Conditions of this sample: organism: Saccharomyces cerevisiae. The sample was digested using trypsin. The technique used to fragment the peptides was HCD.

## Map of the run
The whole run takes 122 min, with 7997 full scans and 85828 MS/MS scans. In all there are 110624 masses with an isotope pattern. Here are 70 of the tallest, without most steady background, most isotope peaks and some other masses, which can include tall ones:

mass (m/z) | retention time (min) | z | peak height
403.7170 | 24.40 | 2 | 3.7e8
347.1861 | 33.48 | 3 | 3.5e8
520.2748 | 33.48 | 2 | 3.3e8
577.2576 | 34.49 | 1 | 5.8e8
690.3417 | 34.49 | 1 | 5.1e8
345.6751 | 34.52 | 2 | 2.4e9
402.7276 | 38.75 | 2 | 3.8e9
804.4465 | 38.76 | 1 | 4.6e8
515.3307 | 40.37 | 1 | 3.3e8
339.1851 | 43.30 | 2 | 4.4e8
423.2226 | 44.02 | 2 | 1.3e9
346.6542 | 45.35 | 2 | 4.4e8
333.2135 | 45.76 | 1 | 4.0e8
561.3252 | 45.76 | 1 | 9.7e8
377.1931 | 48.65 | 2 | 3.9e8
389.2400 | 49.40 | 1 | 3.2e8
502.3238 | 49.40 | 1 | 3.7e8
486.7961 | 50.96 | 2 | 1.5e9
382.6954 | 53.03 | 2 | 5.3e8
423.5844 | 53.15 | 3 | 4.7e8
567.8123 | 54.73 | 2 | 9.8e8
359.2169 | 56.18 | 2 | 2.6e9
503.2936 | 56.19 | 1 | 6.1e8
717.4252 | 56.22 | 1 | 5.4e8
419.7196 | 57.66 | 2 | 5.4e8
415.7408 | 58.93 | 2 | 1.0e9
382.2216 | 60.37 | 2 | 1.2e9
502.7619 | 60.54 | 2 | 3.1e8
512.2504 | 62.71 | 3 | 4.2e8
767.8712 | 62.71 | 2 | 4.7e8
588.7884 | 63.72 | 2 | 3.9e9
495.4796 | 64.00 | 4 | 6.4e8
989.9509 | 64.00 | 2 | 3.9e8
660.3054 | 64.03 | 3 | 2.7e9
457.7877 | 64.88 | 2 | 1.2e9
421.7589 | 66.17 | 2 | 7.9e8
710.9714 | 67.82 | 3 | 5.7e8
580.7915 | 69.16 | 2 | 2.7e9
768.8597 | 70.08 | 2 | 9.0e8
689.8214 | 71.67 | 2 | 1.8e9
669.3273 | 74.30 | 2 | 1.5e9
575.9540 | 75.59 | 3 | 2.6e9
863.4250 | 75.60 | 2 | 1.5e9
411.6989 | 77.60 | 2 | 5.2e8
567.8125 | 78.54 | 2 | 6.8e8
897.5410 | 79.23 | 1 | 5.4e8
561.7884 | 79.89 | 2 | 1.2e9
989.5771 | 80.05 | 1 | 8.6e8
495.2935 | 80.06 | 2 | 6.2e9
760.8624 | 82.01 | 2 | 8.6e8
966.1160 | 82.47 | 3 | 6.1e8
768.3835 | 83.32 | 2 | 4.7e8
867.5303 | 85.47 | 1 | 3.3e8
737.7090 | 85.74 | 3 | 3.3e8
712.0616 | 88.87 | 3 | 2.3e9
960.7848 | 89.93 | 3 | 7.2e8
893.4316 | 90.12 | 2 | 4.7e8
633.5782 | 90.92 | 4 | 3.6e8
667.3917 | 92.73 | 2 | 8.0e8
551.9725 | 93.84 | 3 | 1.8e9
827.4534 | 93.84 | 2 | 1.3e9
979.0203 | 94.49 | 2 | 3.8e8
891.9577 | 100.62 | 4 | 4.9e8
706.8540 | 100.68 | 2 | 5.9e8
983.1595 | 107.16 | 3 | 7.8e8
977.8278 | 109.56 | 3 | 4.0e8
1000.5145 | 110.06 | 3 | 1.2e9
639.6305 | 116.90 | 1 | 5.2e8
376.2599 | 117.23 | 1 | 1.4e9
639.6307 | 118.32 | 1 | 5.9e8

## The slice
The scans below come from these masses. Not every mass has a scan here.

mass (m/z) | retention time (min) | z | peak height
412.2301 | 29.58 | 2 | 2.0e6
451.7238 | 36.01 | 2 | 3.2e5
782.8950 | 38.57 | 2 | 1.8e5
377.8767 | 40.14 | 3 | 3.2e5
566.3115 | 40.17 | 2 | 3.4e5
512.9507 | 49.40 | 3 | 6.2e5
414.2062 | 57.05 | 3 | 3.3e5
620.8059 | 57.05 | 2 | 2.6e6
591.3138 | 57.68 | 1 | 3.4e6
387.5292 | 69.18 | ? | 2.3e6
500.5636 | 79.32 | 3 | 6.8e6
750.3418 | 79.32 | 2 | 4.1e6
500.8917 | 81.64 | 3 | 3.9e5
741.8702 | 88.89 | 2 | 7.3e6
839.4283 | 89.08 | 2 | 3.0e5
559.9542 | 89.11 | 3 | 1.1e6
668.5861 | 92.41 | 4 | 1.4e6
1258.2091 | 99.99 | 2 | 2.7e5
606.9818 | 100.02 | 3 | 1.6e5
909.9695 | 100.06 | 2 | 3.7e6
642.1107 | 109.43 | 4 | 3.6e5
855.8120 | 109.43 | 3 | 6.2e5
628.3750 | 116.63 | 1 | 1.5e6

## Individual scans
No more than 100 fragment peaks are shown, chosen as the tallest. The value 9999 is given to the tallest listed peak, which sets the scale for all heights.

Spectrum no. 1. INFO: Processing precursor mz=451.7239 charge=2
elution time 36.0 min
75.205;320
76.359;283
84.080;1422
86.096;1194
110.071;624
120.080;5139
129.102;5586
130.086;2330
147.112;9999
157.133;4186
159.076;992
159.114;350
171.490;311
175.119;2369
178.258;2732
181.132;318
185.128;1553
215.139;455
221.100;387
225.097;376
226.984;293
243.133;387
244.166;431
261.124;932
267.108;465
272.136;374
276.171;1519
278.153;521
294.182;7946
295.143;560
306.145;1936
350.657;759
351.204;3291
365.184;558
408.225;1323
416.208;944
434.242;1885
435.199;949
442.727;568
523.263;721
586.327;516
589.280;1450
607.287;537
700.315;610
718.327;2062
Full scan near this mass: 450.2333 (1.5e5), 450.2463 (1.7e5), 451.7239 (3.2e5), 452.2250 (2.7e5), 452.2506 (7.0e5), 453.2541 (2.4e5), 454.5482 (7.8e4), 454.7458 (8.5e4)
Matched peaks: 147.112 [y1 +K] | 278.153 [y2 +M] | 365.184 [y3 +S] | 589.280 [y5 +HS] | 295.143 [y5 2+] | 718.327 [y6 +E] | 416.208 [y7 2+ +L] | 185.128 [b2 +AL] | 129.102 [y1-H2O] | 130.086 [y1-NH3] | 261.124 [y2-NH3] | 435.199 [y4-NH3] | 700.315 [y6-H2O] | 350.657 [y6-H2O 2+] | 607.287 [b6-H2O] | 157.133 [a2] | 442.727 [p-H2O 2+] | 215.139 [int(LE-CO)] | 225.097 [int(HS)] | 243.133 [int(LE)] | 267.108 [int(EH)] | 84.080 [imm. K-NH3] | 86.096 [imm. L/I] | 110.071 [imm. H]
Proposed sequence: ALEHSSMK [99%]

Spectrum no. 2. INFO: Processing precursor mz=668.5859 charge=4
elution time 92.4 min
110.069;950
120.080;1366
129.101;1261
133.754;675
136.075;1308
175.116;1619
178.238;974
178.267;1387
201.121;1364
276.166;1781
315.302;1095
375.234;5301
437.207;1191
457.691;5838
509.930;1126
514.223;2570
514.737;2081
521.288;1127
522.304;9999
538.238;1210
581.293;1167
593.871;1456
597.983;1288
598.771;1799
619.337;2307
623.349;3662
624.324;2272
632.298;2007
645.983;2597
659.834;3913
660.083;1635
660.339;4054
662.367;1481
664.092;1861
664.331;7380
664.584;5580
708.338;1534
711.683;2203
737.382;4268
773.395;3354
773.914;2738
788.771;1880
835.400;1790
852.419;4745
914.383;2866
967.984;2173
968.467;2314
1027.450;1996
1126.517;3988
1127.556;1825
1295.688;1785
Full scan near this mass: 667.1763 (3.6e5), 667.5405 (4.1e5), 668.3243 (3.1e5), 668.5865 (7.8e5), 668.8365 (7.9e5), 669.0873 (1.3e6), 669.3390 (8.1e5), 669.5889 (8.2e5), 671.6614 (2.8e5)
Matched peaks: 175.116 [y1 +R] | 276.166 [y2 +T] | 375.234 [y3 +V] | 522.304 [y4 +F] | 623.349 [y5 +T] | 737.382 [y6 +N] | 852.419 [y7 +D] | 773.395 [y13 2+] | 538.238 [b4] | 914.383 [b8] | 457.691 [b8 2+] | 1027.450 [b9 +L] | 1126.517 [b10 +V] | 632.298 [b11 2+ +H] | 967.984 [b17 2+] | 835.400 [y7-NH3] | 664.092 [p-H2O 4+] | 664.331 [p-NH3 4+] | 201.121 [int(SL)] | 110.069 [imm. H] | 120.080 [imm. F] | 664.584 [p-NH3 4+ 13C]
Proposed sequence: ERHDGGFDLVHIKDSLDNTFVTR [99%]

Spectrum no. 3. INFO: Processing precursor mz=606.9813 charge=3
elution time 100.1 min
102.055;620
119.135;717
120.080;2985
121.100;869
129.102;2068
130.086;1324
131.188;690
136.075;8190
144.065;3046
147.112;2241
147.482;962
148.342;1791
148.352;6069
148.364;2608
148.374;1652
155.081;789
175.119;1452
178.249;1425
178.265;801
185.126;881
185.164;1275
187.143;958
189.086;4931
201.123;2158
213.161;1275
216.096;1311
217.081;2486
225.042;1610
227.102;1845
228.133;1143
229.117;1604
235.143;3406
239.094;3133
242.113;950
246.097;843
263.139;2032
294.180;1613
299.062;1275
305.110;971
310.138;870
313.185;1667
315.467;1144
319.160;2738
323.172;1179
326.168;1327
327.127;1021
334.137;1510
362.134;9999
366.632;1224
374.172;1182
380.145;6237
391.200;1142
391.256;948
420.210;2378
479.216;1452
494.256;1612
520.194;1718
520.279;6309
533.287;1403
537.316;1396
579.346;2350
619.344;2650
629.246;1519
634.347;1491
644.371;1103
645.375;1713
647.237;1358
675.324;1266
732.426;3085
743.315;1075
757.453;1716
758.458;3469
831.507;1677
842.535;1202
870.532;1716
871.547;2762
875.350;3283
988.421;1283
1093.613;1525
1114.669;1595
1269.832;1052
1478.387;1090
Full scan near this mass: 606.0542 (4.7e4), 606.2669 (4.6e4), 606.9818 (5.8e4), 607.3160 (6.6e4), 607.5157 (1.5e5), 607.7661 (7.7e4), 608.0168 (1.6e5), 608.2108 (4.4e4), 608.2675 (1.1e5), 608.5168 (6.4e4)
Matched peaks: 147.112 [y1 +K] | 294.180 [y2 +F] | 520.279 [y4 +PE] | 619.344 [y5 +V] | 732.426 [y6 +I] | 831.507 [y7 +V] | 647.237 [b5] | 875.350 [b7 +LD] | 988.421 [b8 +I] | 129.102 [y1-H2O] | 130.086 [y1-NH3] | 629.246 [b5-H2O] | 743.315 [b6-NH3] | 102.055 [a1] | 120.080 [imm. F]
Proposed sequence: EC[+71.0371]QSQLDIVIVPEFK [90%]

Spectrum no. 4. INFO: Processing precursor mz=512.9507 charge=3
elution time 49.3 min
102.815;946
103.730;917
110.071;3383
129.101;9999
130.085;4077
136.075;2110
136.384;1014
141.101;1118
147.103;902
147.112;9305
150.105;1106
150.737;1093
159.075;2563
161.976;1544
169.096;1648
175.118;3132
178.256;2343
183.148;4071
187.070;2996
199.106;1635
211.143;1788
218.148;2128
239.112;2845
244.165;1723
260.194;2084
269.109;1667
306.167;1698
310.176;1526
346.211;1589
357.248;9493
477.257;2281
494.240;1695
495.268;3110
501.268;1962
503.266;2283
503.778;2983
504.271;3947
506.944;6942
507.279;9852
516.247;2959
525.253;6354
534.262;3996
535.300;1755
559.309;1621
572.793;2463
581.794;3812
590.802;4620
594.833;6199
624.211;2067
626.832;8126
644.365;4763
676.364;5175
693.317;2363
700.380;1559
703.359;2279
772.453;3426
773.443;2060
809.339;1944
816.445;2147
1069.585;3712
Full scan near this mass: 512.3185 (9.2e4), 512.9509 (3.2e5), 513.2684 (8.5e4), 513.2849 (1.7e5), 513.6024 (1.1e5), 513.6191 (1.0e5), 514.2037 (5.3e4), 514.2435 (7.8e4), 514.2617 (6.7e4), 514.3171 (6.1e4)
Matched peaks: 147.112 [y1 +K] | 260.194 [y2 +I] | 357.248 [y3 +P] | 772.453 [y7] | 1069.585 [y10 +PAE] | 535.300 [y10 2+] | 700.380 [y13 2+ +TTK] | 239.112 [b2 +HT] | 534.262 [b10 2+] | 590.802 [b11 2+ +I] | 129.101 [y1-H2O] | 130.085 [y1-NH3] | 525.253 [b10-H2O 2+] | 581.794 [b11-H2O 2+] | 506.944 [p-H2O 3+] | 507.279 [p-NH3 3+] | 141.101 [int(PA-CO)] | 169.096 [int(PA)] | 183.148 [int(IP-CO)] | 211.143 [int(IP)] | 110.071 [imm. H]
Proposed sequence: HTTKPAESQSIPIK [99%]

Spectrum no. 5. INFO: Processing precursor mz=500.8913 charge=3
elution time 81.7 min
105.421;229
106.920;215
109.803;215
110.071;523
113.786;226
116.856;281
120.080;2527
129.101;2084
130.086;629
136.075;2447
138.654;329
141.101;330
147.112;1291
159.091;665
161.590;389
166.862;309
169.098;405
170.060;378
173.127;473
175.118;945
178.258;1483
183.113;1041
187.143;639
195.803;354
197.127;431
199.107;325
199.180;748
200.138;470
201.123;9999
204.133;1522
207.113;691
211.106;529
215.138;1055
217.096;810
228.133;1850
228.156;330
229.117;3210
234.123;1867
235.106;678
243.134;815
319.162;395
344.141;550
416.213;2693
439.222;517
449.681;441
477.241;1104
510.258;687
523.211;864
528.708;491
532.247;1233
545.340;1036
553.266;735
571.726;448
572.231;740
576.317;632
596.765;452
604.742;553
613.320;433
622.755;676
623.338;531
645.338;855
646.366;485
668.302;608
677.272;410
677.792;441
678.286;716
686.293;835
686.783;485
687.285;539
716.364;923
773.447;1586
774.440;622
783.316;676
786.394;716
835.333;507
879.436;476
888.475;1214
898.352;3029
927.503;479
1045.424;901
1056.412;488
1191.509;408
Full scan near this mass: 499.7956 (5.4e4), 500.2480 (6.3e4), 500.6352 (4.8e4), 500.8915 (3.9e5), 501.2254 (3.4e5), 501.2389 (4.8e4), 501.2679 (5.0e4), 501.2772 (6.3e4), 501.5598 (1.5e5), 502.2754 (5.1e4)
Matched peaks: 147.112 [y1 +K] | 204.133 [y2 +G] | 319.162 [y3 +D] | 416.213 [y4 +P] | 553.266 [y5 +H] | 668.302 [y6 +D] | 783.316 [y7 +D] | 898.352 [y8 +N(deam)] | 449.681 [y8 2+] | 1045.424 [y9 +F] | 523.211 [y9 2+] | 229.117 [b2 +DL] | 677.792 [b12 2+] | 129.101 [y1-H2O] | 130.086 [y1-NH3] | 571.726 [y10-NH3 2+] | 211.106 [b2-H2O] | 439.222 [b4-NH3] | 201.123 [a2] | 200.138 [int(LN-CO)] | 228.133 [int(LN)] | 110.071 [imm. H] | 120.080 [imm. F]
Proposed sequence: DLLNFN(deam)DDHPDGK [99%]

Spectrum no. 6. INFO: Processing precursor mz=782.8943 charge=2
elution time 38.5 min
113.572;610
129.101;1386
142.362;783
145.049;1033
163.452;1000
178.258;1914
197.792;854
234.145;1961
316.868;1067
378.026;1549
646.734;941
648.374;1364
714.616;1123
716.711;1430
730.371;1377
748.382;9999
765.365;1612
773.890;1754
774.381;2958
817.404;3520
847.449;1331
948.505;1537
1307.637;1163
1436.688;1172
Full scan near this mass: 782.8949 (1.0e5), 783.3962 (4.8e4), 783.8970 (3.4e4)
Matched peaks: 234.145 [y2 +SK] | 748.382 [y8] | 847.449 [y9 +V] | 948.505 [y10 +T] | 1307.637 [y14] | 1436.688 [y15 +E] | 817.404 [b8] | 129.101 [y1-H2O] | 730.371 [y8-H2O] | 773.890 [p-H2O 2+] | 774.381 [p-NH3 2+]
Proposed sequence: KEGSTNTVPATSASSK [90%]

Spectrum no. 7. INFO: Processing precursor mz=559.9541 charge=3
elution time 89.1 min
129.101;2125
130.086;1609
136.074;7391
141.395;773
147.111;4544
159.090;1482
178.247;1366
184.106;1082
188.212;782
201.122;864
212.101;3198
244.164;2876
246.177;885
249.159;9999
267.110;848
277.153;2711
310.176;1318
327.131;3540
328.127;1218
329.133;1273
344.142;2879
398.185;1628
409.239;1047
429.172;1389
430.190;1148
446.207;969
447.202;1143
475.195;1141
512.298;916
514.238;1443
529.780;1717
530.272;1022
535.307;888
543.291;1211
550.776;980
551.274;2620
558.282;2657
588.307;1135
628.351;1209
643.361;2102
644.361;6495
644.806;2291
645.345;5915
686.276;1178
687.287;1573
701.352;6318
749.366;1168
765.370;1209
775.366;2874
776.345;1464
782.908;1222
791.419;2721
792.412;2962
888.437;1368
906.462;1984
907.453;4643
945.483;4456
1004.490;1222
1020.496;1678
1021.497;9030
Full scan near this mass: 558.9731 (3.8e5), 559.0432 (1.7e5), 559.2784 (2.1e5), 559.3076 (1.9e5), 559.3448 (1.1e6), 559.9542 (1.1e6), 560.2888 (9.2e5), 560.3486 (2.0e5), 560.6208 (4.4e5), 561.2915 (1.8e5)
Matched peaks: 147.111 [y1 +K] | 310.176 [y2 +Y] | 409.239 [y3 +V] | 775.366 [y6 +HND] | 888.437 [y7 +L] | 945.483 [y8 +G] | 529.780 [y9 2+ +L] | 644.806 [y11 2+ +DD] | 701.352 [y12 2+ +L] | 277.153 [b2 +LY] | 129.101 [y1-H2O] | 130.086 [y1-NH3] | 249.159 [a2] | 344.142 [int(LDD)] | 136.074 [imm. Y]
Proposed sequence: LYLDDLGLHNDVYK [99%]

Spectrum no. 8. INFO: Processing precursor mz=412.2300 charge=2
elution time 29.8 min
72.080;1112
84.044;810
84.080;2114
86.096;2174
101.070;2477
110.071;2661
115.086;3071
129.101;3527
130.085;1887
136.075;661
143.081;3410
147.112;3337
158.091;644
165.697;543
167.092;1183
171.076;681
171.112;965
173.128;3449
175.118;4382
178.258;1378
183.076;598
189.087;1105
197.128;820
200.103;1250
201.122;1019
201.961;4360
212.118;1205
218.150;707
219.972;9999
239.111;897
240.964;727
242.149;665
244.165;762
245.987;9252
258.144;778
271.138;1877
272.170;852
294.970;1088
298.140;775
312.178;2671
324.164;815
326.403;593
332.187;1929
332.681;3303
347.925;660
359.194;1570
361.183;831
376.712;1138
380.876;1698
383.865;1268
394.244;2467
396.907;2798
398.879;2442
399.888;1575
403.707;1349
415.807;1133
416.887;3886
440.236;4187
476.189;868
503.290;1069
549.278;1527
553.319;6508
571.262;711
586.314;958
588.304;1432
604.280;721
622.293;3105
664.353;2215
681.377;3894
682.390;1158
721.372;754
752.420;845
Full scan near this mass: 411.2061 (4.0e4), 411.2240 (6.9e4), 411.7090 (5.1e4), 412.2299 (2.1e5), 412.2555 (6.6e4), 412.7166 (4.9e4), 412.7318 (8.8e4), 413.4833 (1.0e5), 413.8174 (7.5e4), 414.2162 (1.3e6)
Matched peaks: 175.118 [y1 +R] | 312.178 [y2 +H] | 440.236 [y3 +Q] | 553.319 [y4 +L] | 681.377 [y5 +Q] | 752.420 [y6 +A] | 376.712 [y6 2+] | 143.081 [b2 +AA] | 271.138 [b3 +Q] | 158.091 [y1-NH3] | 664.353 [y5-NH3] | 332.681 [y5-NH3 2+] | 115.086 [a2] | 84.044 [imm. Q-NH3] | 86.096 [imm. L/I] | 101.070 [imm. Q] | 110.071 [imm. H]
Proposed sequence: AAQLQHR [99%]

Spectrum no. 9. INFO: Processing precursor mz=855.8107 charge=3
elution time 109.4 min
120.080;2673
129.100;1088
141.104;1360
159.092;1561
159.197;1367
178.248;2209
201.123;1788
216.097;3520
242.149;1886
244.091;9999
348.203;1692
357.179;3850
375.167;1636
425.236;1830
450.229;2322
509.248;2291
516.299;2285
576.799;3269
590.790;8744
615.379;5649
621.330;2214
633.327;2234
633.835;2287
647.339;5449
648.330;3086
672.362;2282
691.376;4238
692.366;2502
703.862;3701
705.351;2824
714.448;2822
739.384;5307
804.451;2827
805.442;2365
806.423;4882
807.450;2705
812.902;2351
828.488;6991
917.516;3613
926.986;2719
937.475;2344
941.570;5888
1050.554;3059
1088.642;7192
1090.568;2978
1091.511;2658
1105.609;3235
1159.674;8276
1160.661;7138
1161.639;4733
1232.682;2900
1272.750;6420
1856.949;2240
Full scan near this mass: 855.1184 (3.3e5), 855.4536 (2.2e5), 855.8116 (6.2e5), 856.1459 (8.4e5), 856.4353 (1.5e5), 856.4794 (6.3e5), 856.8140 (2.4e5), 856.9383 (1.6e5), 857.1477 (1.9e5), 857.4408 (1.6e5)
Matched peaks: 615.379 [y5] | 714.448 [y6 +V] | 828.488 [y7 +N] | 941.570 [y8 +L] | 1088.642 [y9 +F] | 1159.674 [y10 +A] | 1272.750 [y11 +L] | 244.091 [b2 +NE] | 357.179 [b3 +L] | 806.423 [b7] | 509.248 [b9 2+ +PN] | 590.790 [b10 2+ +Y] | 647.339 [b11 2+ +I] | 703.862 [b12 2+ +L] | 739.384 [b13 2+ +A] | 129.100 [y1-H2O] | 216.097 [a2] | 201.123 [int(LS)] | 242.149 [int(QL)] | 375.167 [int(PNY)] | 120.080 [imm. F]
Proposed sequence: NELSKPHPNYILAFLNVVQQLK [99%]

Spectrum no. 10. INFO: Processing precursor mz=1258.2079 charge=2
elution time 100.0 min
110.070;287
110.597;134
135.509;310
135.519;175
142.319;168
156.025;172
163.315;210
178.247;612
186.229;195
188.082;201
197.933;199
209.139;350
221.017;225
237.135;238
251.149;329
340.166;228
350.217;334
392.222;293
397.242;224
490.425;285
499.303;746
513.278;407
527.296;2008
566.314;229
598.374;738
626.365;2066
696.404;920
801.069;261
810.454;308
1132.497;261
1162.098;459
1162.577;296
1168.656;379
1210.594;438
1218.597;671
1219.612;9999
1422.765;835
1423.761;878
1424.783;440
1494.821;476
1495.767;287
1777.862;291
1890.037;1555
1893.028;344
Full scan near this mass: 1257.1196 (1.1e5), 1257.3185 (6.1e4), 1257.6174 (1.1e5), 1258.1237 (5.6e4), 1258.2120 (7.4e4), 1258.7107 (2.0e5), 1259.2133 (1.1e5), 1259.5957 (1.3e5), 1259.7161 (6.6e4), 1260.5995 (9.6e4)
Matched peaks: 696.404 [y6] | 810.454 [y7 +N] | 1422.765 [y13] | 1890.037 [y18] | 527.296 [b4] | 626.365 [b5 +V] | 499.303 [a4] | 598.374 [a5] | 350.217 [int(IHV)] | 397.242 [int(VPTV)] | 110.070 [imm. H] | 1423.761 [y13 13C]
Proposed sequence: YIIHVPTVVAPSAPIFNPQNPLK [60%] or other [40%]

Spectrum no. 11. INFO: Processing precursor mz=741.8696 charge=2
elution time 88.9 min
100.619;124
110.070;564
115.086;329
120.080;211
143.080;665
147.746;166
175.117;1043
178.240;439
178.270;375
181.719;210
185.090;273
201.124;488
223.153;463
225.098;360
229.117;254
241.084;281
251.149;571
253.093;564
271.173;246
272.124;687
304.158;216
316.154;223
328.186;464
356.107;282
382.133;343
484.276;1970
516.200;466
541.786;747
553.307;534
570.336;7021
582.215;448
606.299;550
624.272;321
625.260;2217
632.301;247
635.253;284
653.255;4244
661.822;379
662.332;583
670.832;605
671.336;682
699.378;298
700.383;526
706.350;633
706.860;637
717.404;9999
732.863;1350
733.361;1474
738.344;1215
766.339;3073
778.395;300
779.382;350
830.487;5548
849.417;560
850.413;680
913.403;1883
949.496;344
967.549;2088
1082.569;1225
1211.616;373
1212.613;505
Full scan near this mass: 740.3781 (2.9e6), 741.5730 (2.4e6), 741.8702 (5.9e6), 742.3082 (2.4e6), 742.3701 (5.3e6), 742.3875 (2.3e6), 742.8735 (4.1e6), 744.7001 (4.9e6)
Matched peaks: 175.117 [y1 +R] | 570.336 [y5] | 717.404 [y6 +F] | 830.487 [y7 +I] | 967.549 [y8 +H] | 484.276 [y8 2+] | 1082.569 [y9 +D] | 541.786 [y9 2+] | 1211.616 [y10 +E] | 670.832 [y11 2+ +E] | 706.350 [y12 2+ +A] | 143.080 [b2 +AA] | 272.124 [b3 +E] | 653.255 [b6 +EDH] | 766.339 [b7 +I] | 913.403 [b8 +F] | 271.173 [y2-NH3] | 553.307 [y5-NH3] | 700.383 [y6-NH3] | 661.822 [y11-H2O 2+] | 115.086 [a2] | 625.260 [a6] | 738.344 [a7] | 732.863 [p-H2O 2+] | 733.361 [p-NH3 2+] | 223.153 [int(HI-CO)] | 225.098 [int(DH-CO)] | 251.149 [int(HI)] | 253.093 [int(DH)] | 382.133 [int(EDH)] | 110.070 [imm. H] | 120.080 [imm. F] | 671.336 [y11 2+ 13C] | 1212.613 [y10 13C]
Proposed sequence: AAEEDHIFPANLR [99%]

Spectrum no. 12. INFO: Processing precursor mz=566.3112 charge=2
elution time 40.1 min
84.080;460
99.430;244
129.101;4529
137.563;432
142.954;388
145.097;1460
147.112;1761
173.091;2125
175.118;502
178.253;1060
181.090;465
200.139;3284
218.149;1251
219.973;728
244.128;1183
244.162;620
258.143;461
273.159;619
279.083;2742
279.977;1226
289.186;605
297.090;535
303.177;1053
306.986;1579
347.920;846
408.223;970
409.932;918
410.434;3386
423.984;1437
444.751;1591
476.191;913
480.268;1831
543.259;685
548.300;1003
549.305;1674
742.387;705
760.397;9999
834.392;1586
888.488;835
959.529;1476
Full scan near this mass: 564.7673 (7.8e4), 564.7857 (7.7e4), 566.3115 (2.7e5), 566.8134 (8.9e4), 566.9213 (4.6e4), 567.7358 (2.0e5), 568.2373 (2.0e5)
Matched peaks: 147.112 [y1 +K] | 218.149 [y2 +A] | 289.186 [y3 +A] | 549.305 [y5 +PY] | 760.397 [y7 +PN] | 888.488 [y8 +K] | 444.751 [y8 2+] | 959.529 [y9 +A] | 480.268 [y9 2+] | 173.091 [b2 +TA] | 244.128 [b3 +A] | 129.101 [y1-H2O] | 200.139 [y2-H2O] | 145.097 [a2] | 84.080 [imm. K-NH3]
Proposed sequence: TAAKPNPYAAK [99%]

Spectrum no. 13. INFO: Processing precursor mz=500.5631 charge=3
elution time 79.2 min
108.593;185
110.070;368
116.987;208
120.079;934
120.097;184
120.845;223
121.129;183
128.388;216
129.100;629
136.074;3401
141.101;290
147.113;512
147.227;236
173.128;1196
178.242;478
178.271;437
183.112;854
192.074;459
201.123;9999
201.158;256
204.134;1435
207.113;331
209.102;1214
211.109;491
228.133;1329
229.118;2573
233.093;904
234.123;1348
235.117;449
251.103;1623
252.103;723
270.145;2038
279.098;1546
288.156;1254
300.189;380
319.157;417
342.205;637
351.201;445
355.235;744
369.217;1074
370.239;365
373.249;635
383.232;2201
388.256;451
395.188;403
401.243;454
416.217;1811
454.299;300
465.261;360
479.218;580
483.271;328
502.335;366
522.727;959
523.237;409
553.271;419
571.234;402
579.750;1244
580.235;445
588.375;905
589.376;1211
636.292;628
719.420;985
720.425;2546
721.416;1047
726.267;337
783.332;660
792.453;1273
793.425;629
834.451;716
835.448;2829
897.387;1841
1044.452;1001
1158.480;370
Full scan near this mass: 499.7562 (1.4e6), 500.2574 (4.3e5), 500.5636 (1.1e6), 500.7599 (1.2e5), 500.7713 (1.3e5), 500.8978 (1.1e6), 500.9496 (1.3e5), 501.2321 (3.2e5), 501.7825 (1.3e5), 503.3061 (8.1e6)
Compared with scan 5, this peptide measures about 0.98 Da lighter. The peaks in common include scan 5's b2, y1, y2, y3, y4, y5 and y7. Shifted by that mass, divided by the ion's charge: scan 5's y8 to 897.387, y9 to 1044.452, y9 2+ to 522.727.
Matched peaks: 147.113 [y1 +K] | 204.134 [y2 +G] | 319.157 [y3 +D] | 416.217 [y4 +P] | 553.271 [y5 +H] | 783.332 [y7 +DD] | 897.387 [y8 +N] | 1044.452 [y9 +F] | 522.727 [y9 2+] | 1158.480 [y10 +N] | 579.750 [y10 2+] | 636.292 [y11 2+ +L] | 229.118 [b2 +DL] | 342.205 [b3 +L] | 571.234 [y10-NH3 2+] | 211.109 [b2-H2O] | 201.123 [a2] | 110.070 [imm. H] | 120.079 [imm. F]
Proposed sequence: DLLNFNDDHPDGK [99%]

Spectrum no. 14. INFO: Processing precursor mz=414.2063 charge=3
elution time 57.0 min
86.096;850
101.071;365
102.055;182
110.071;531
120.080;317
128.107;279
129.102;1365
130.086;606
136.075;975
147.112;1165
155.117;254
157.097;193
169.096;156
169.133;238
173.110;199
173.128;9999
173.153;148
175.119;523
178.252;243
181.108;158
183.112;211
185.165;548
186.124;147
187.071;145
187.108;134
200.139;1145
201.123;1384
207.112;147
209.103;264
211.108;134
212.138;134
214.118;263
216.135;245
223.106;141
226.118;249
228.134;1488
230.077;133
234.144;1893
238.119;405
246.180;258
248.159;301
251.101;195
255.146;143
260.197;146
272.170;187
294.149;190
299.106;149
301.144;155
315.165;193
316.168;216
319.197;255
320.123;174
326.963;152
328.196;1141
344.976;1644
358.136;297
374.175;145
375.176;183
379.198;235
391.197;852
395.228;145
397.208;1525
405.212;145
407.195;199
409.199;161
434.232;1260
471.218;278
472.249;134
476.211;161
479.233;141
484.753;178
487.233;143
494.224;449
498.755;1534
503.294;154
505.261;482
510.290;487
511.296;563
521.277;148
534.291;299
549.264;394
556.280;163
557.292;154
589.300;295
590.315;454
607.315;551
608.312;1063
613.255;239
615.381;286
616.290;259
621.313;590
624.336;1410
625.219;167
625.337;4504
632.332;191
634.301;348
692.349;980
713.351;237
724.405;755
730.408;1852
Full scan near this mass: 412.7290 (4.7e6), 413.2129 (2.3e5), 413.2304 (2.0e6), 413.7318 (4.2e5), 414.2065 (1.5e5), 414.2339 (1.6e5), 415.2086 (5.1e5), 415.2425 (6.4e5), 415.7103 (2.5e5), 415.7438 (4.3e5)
Matched peaks: 147.112 [y1 +K] | 248.159 [y2 +T] | 319.197 [y3 +A] | 434.232 [y4 +D] | 505.261 [y5 +A] | 634.301 [y6 +E] | 407.195 [b3 +DKY] | 494.224 [b4 +S] | 607.315 [b5 +L] | 129.102 [y1-H2O] | 130.086 [y1-NH3] | 209.103 [y4-NH3 2+] | 616.290 [y6-H2O] | 409.199 [y8-NH3 2+] | 226.118 [b2-H2O] | 476.211 [b4-H2O] | 589.300 [b5-H2O] | 216.135 [a2] | 379.198 [a3] | 86.096 [imm. L/I] | 102.055 [imm. E] | 136.075 [imm. Y]
Proposed sequence: DKYSLEADATK [99%]

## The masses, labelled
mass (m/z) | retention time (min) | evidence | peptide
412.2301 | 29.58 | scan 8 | AAQLQHR
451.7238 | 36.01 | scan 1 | ALEHSSMK
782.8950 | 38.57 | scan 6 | KEGSTNTVPATSASSK
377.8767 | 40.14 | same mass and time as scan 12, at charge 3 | TAAKPNPYAAK
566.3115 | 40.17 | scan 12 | TAAKPNPYAAK
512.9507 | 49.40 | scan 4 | HTTKPAESQSIPIK
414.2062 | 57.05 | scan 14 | DKYSLEADATK
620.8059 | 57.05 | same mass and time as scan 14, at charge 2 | DKYSLEADATK
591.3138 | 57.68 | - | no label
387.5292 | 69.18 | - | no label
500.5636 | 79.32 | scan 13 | DLLNFNDDHPDGK
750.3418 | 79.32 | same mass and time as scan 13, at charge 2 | DLLNFNDDHPDGK
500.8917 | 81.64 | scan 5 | DLLNFN(deam)DDHPDGK
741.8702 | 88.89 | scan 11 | AAEEDHIFPANLR
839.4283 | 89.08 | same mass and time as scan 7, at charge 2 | LYLDDLGLHNDVYK
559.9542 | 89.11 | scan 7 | LYLDDLGLHNDVYK
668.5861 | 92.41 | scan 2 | ERHDGGFDLVHIKDSLDNTFVTR
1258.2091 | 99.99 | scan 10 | YIIHVPTVVAPSAPIFNPQNPLK (uncertain)
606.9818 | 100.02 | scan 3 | EC[+71.0371]QSQLDIVIVPEFK
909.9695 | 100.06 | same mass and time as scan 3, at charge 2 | EC[+71.0371]QSQLDIVIVPEFK
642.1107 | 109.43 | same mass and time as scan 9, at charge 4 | NELSKPHPNYILAFLNVVQQLK
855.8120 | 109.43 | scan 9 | NELSKPHPNYILAFLNVVQQLK
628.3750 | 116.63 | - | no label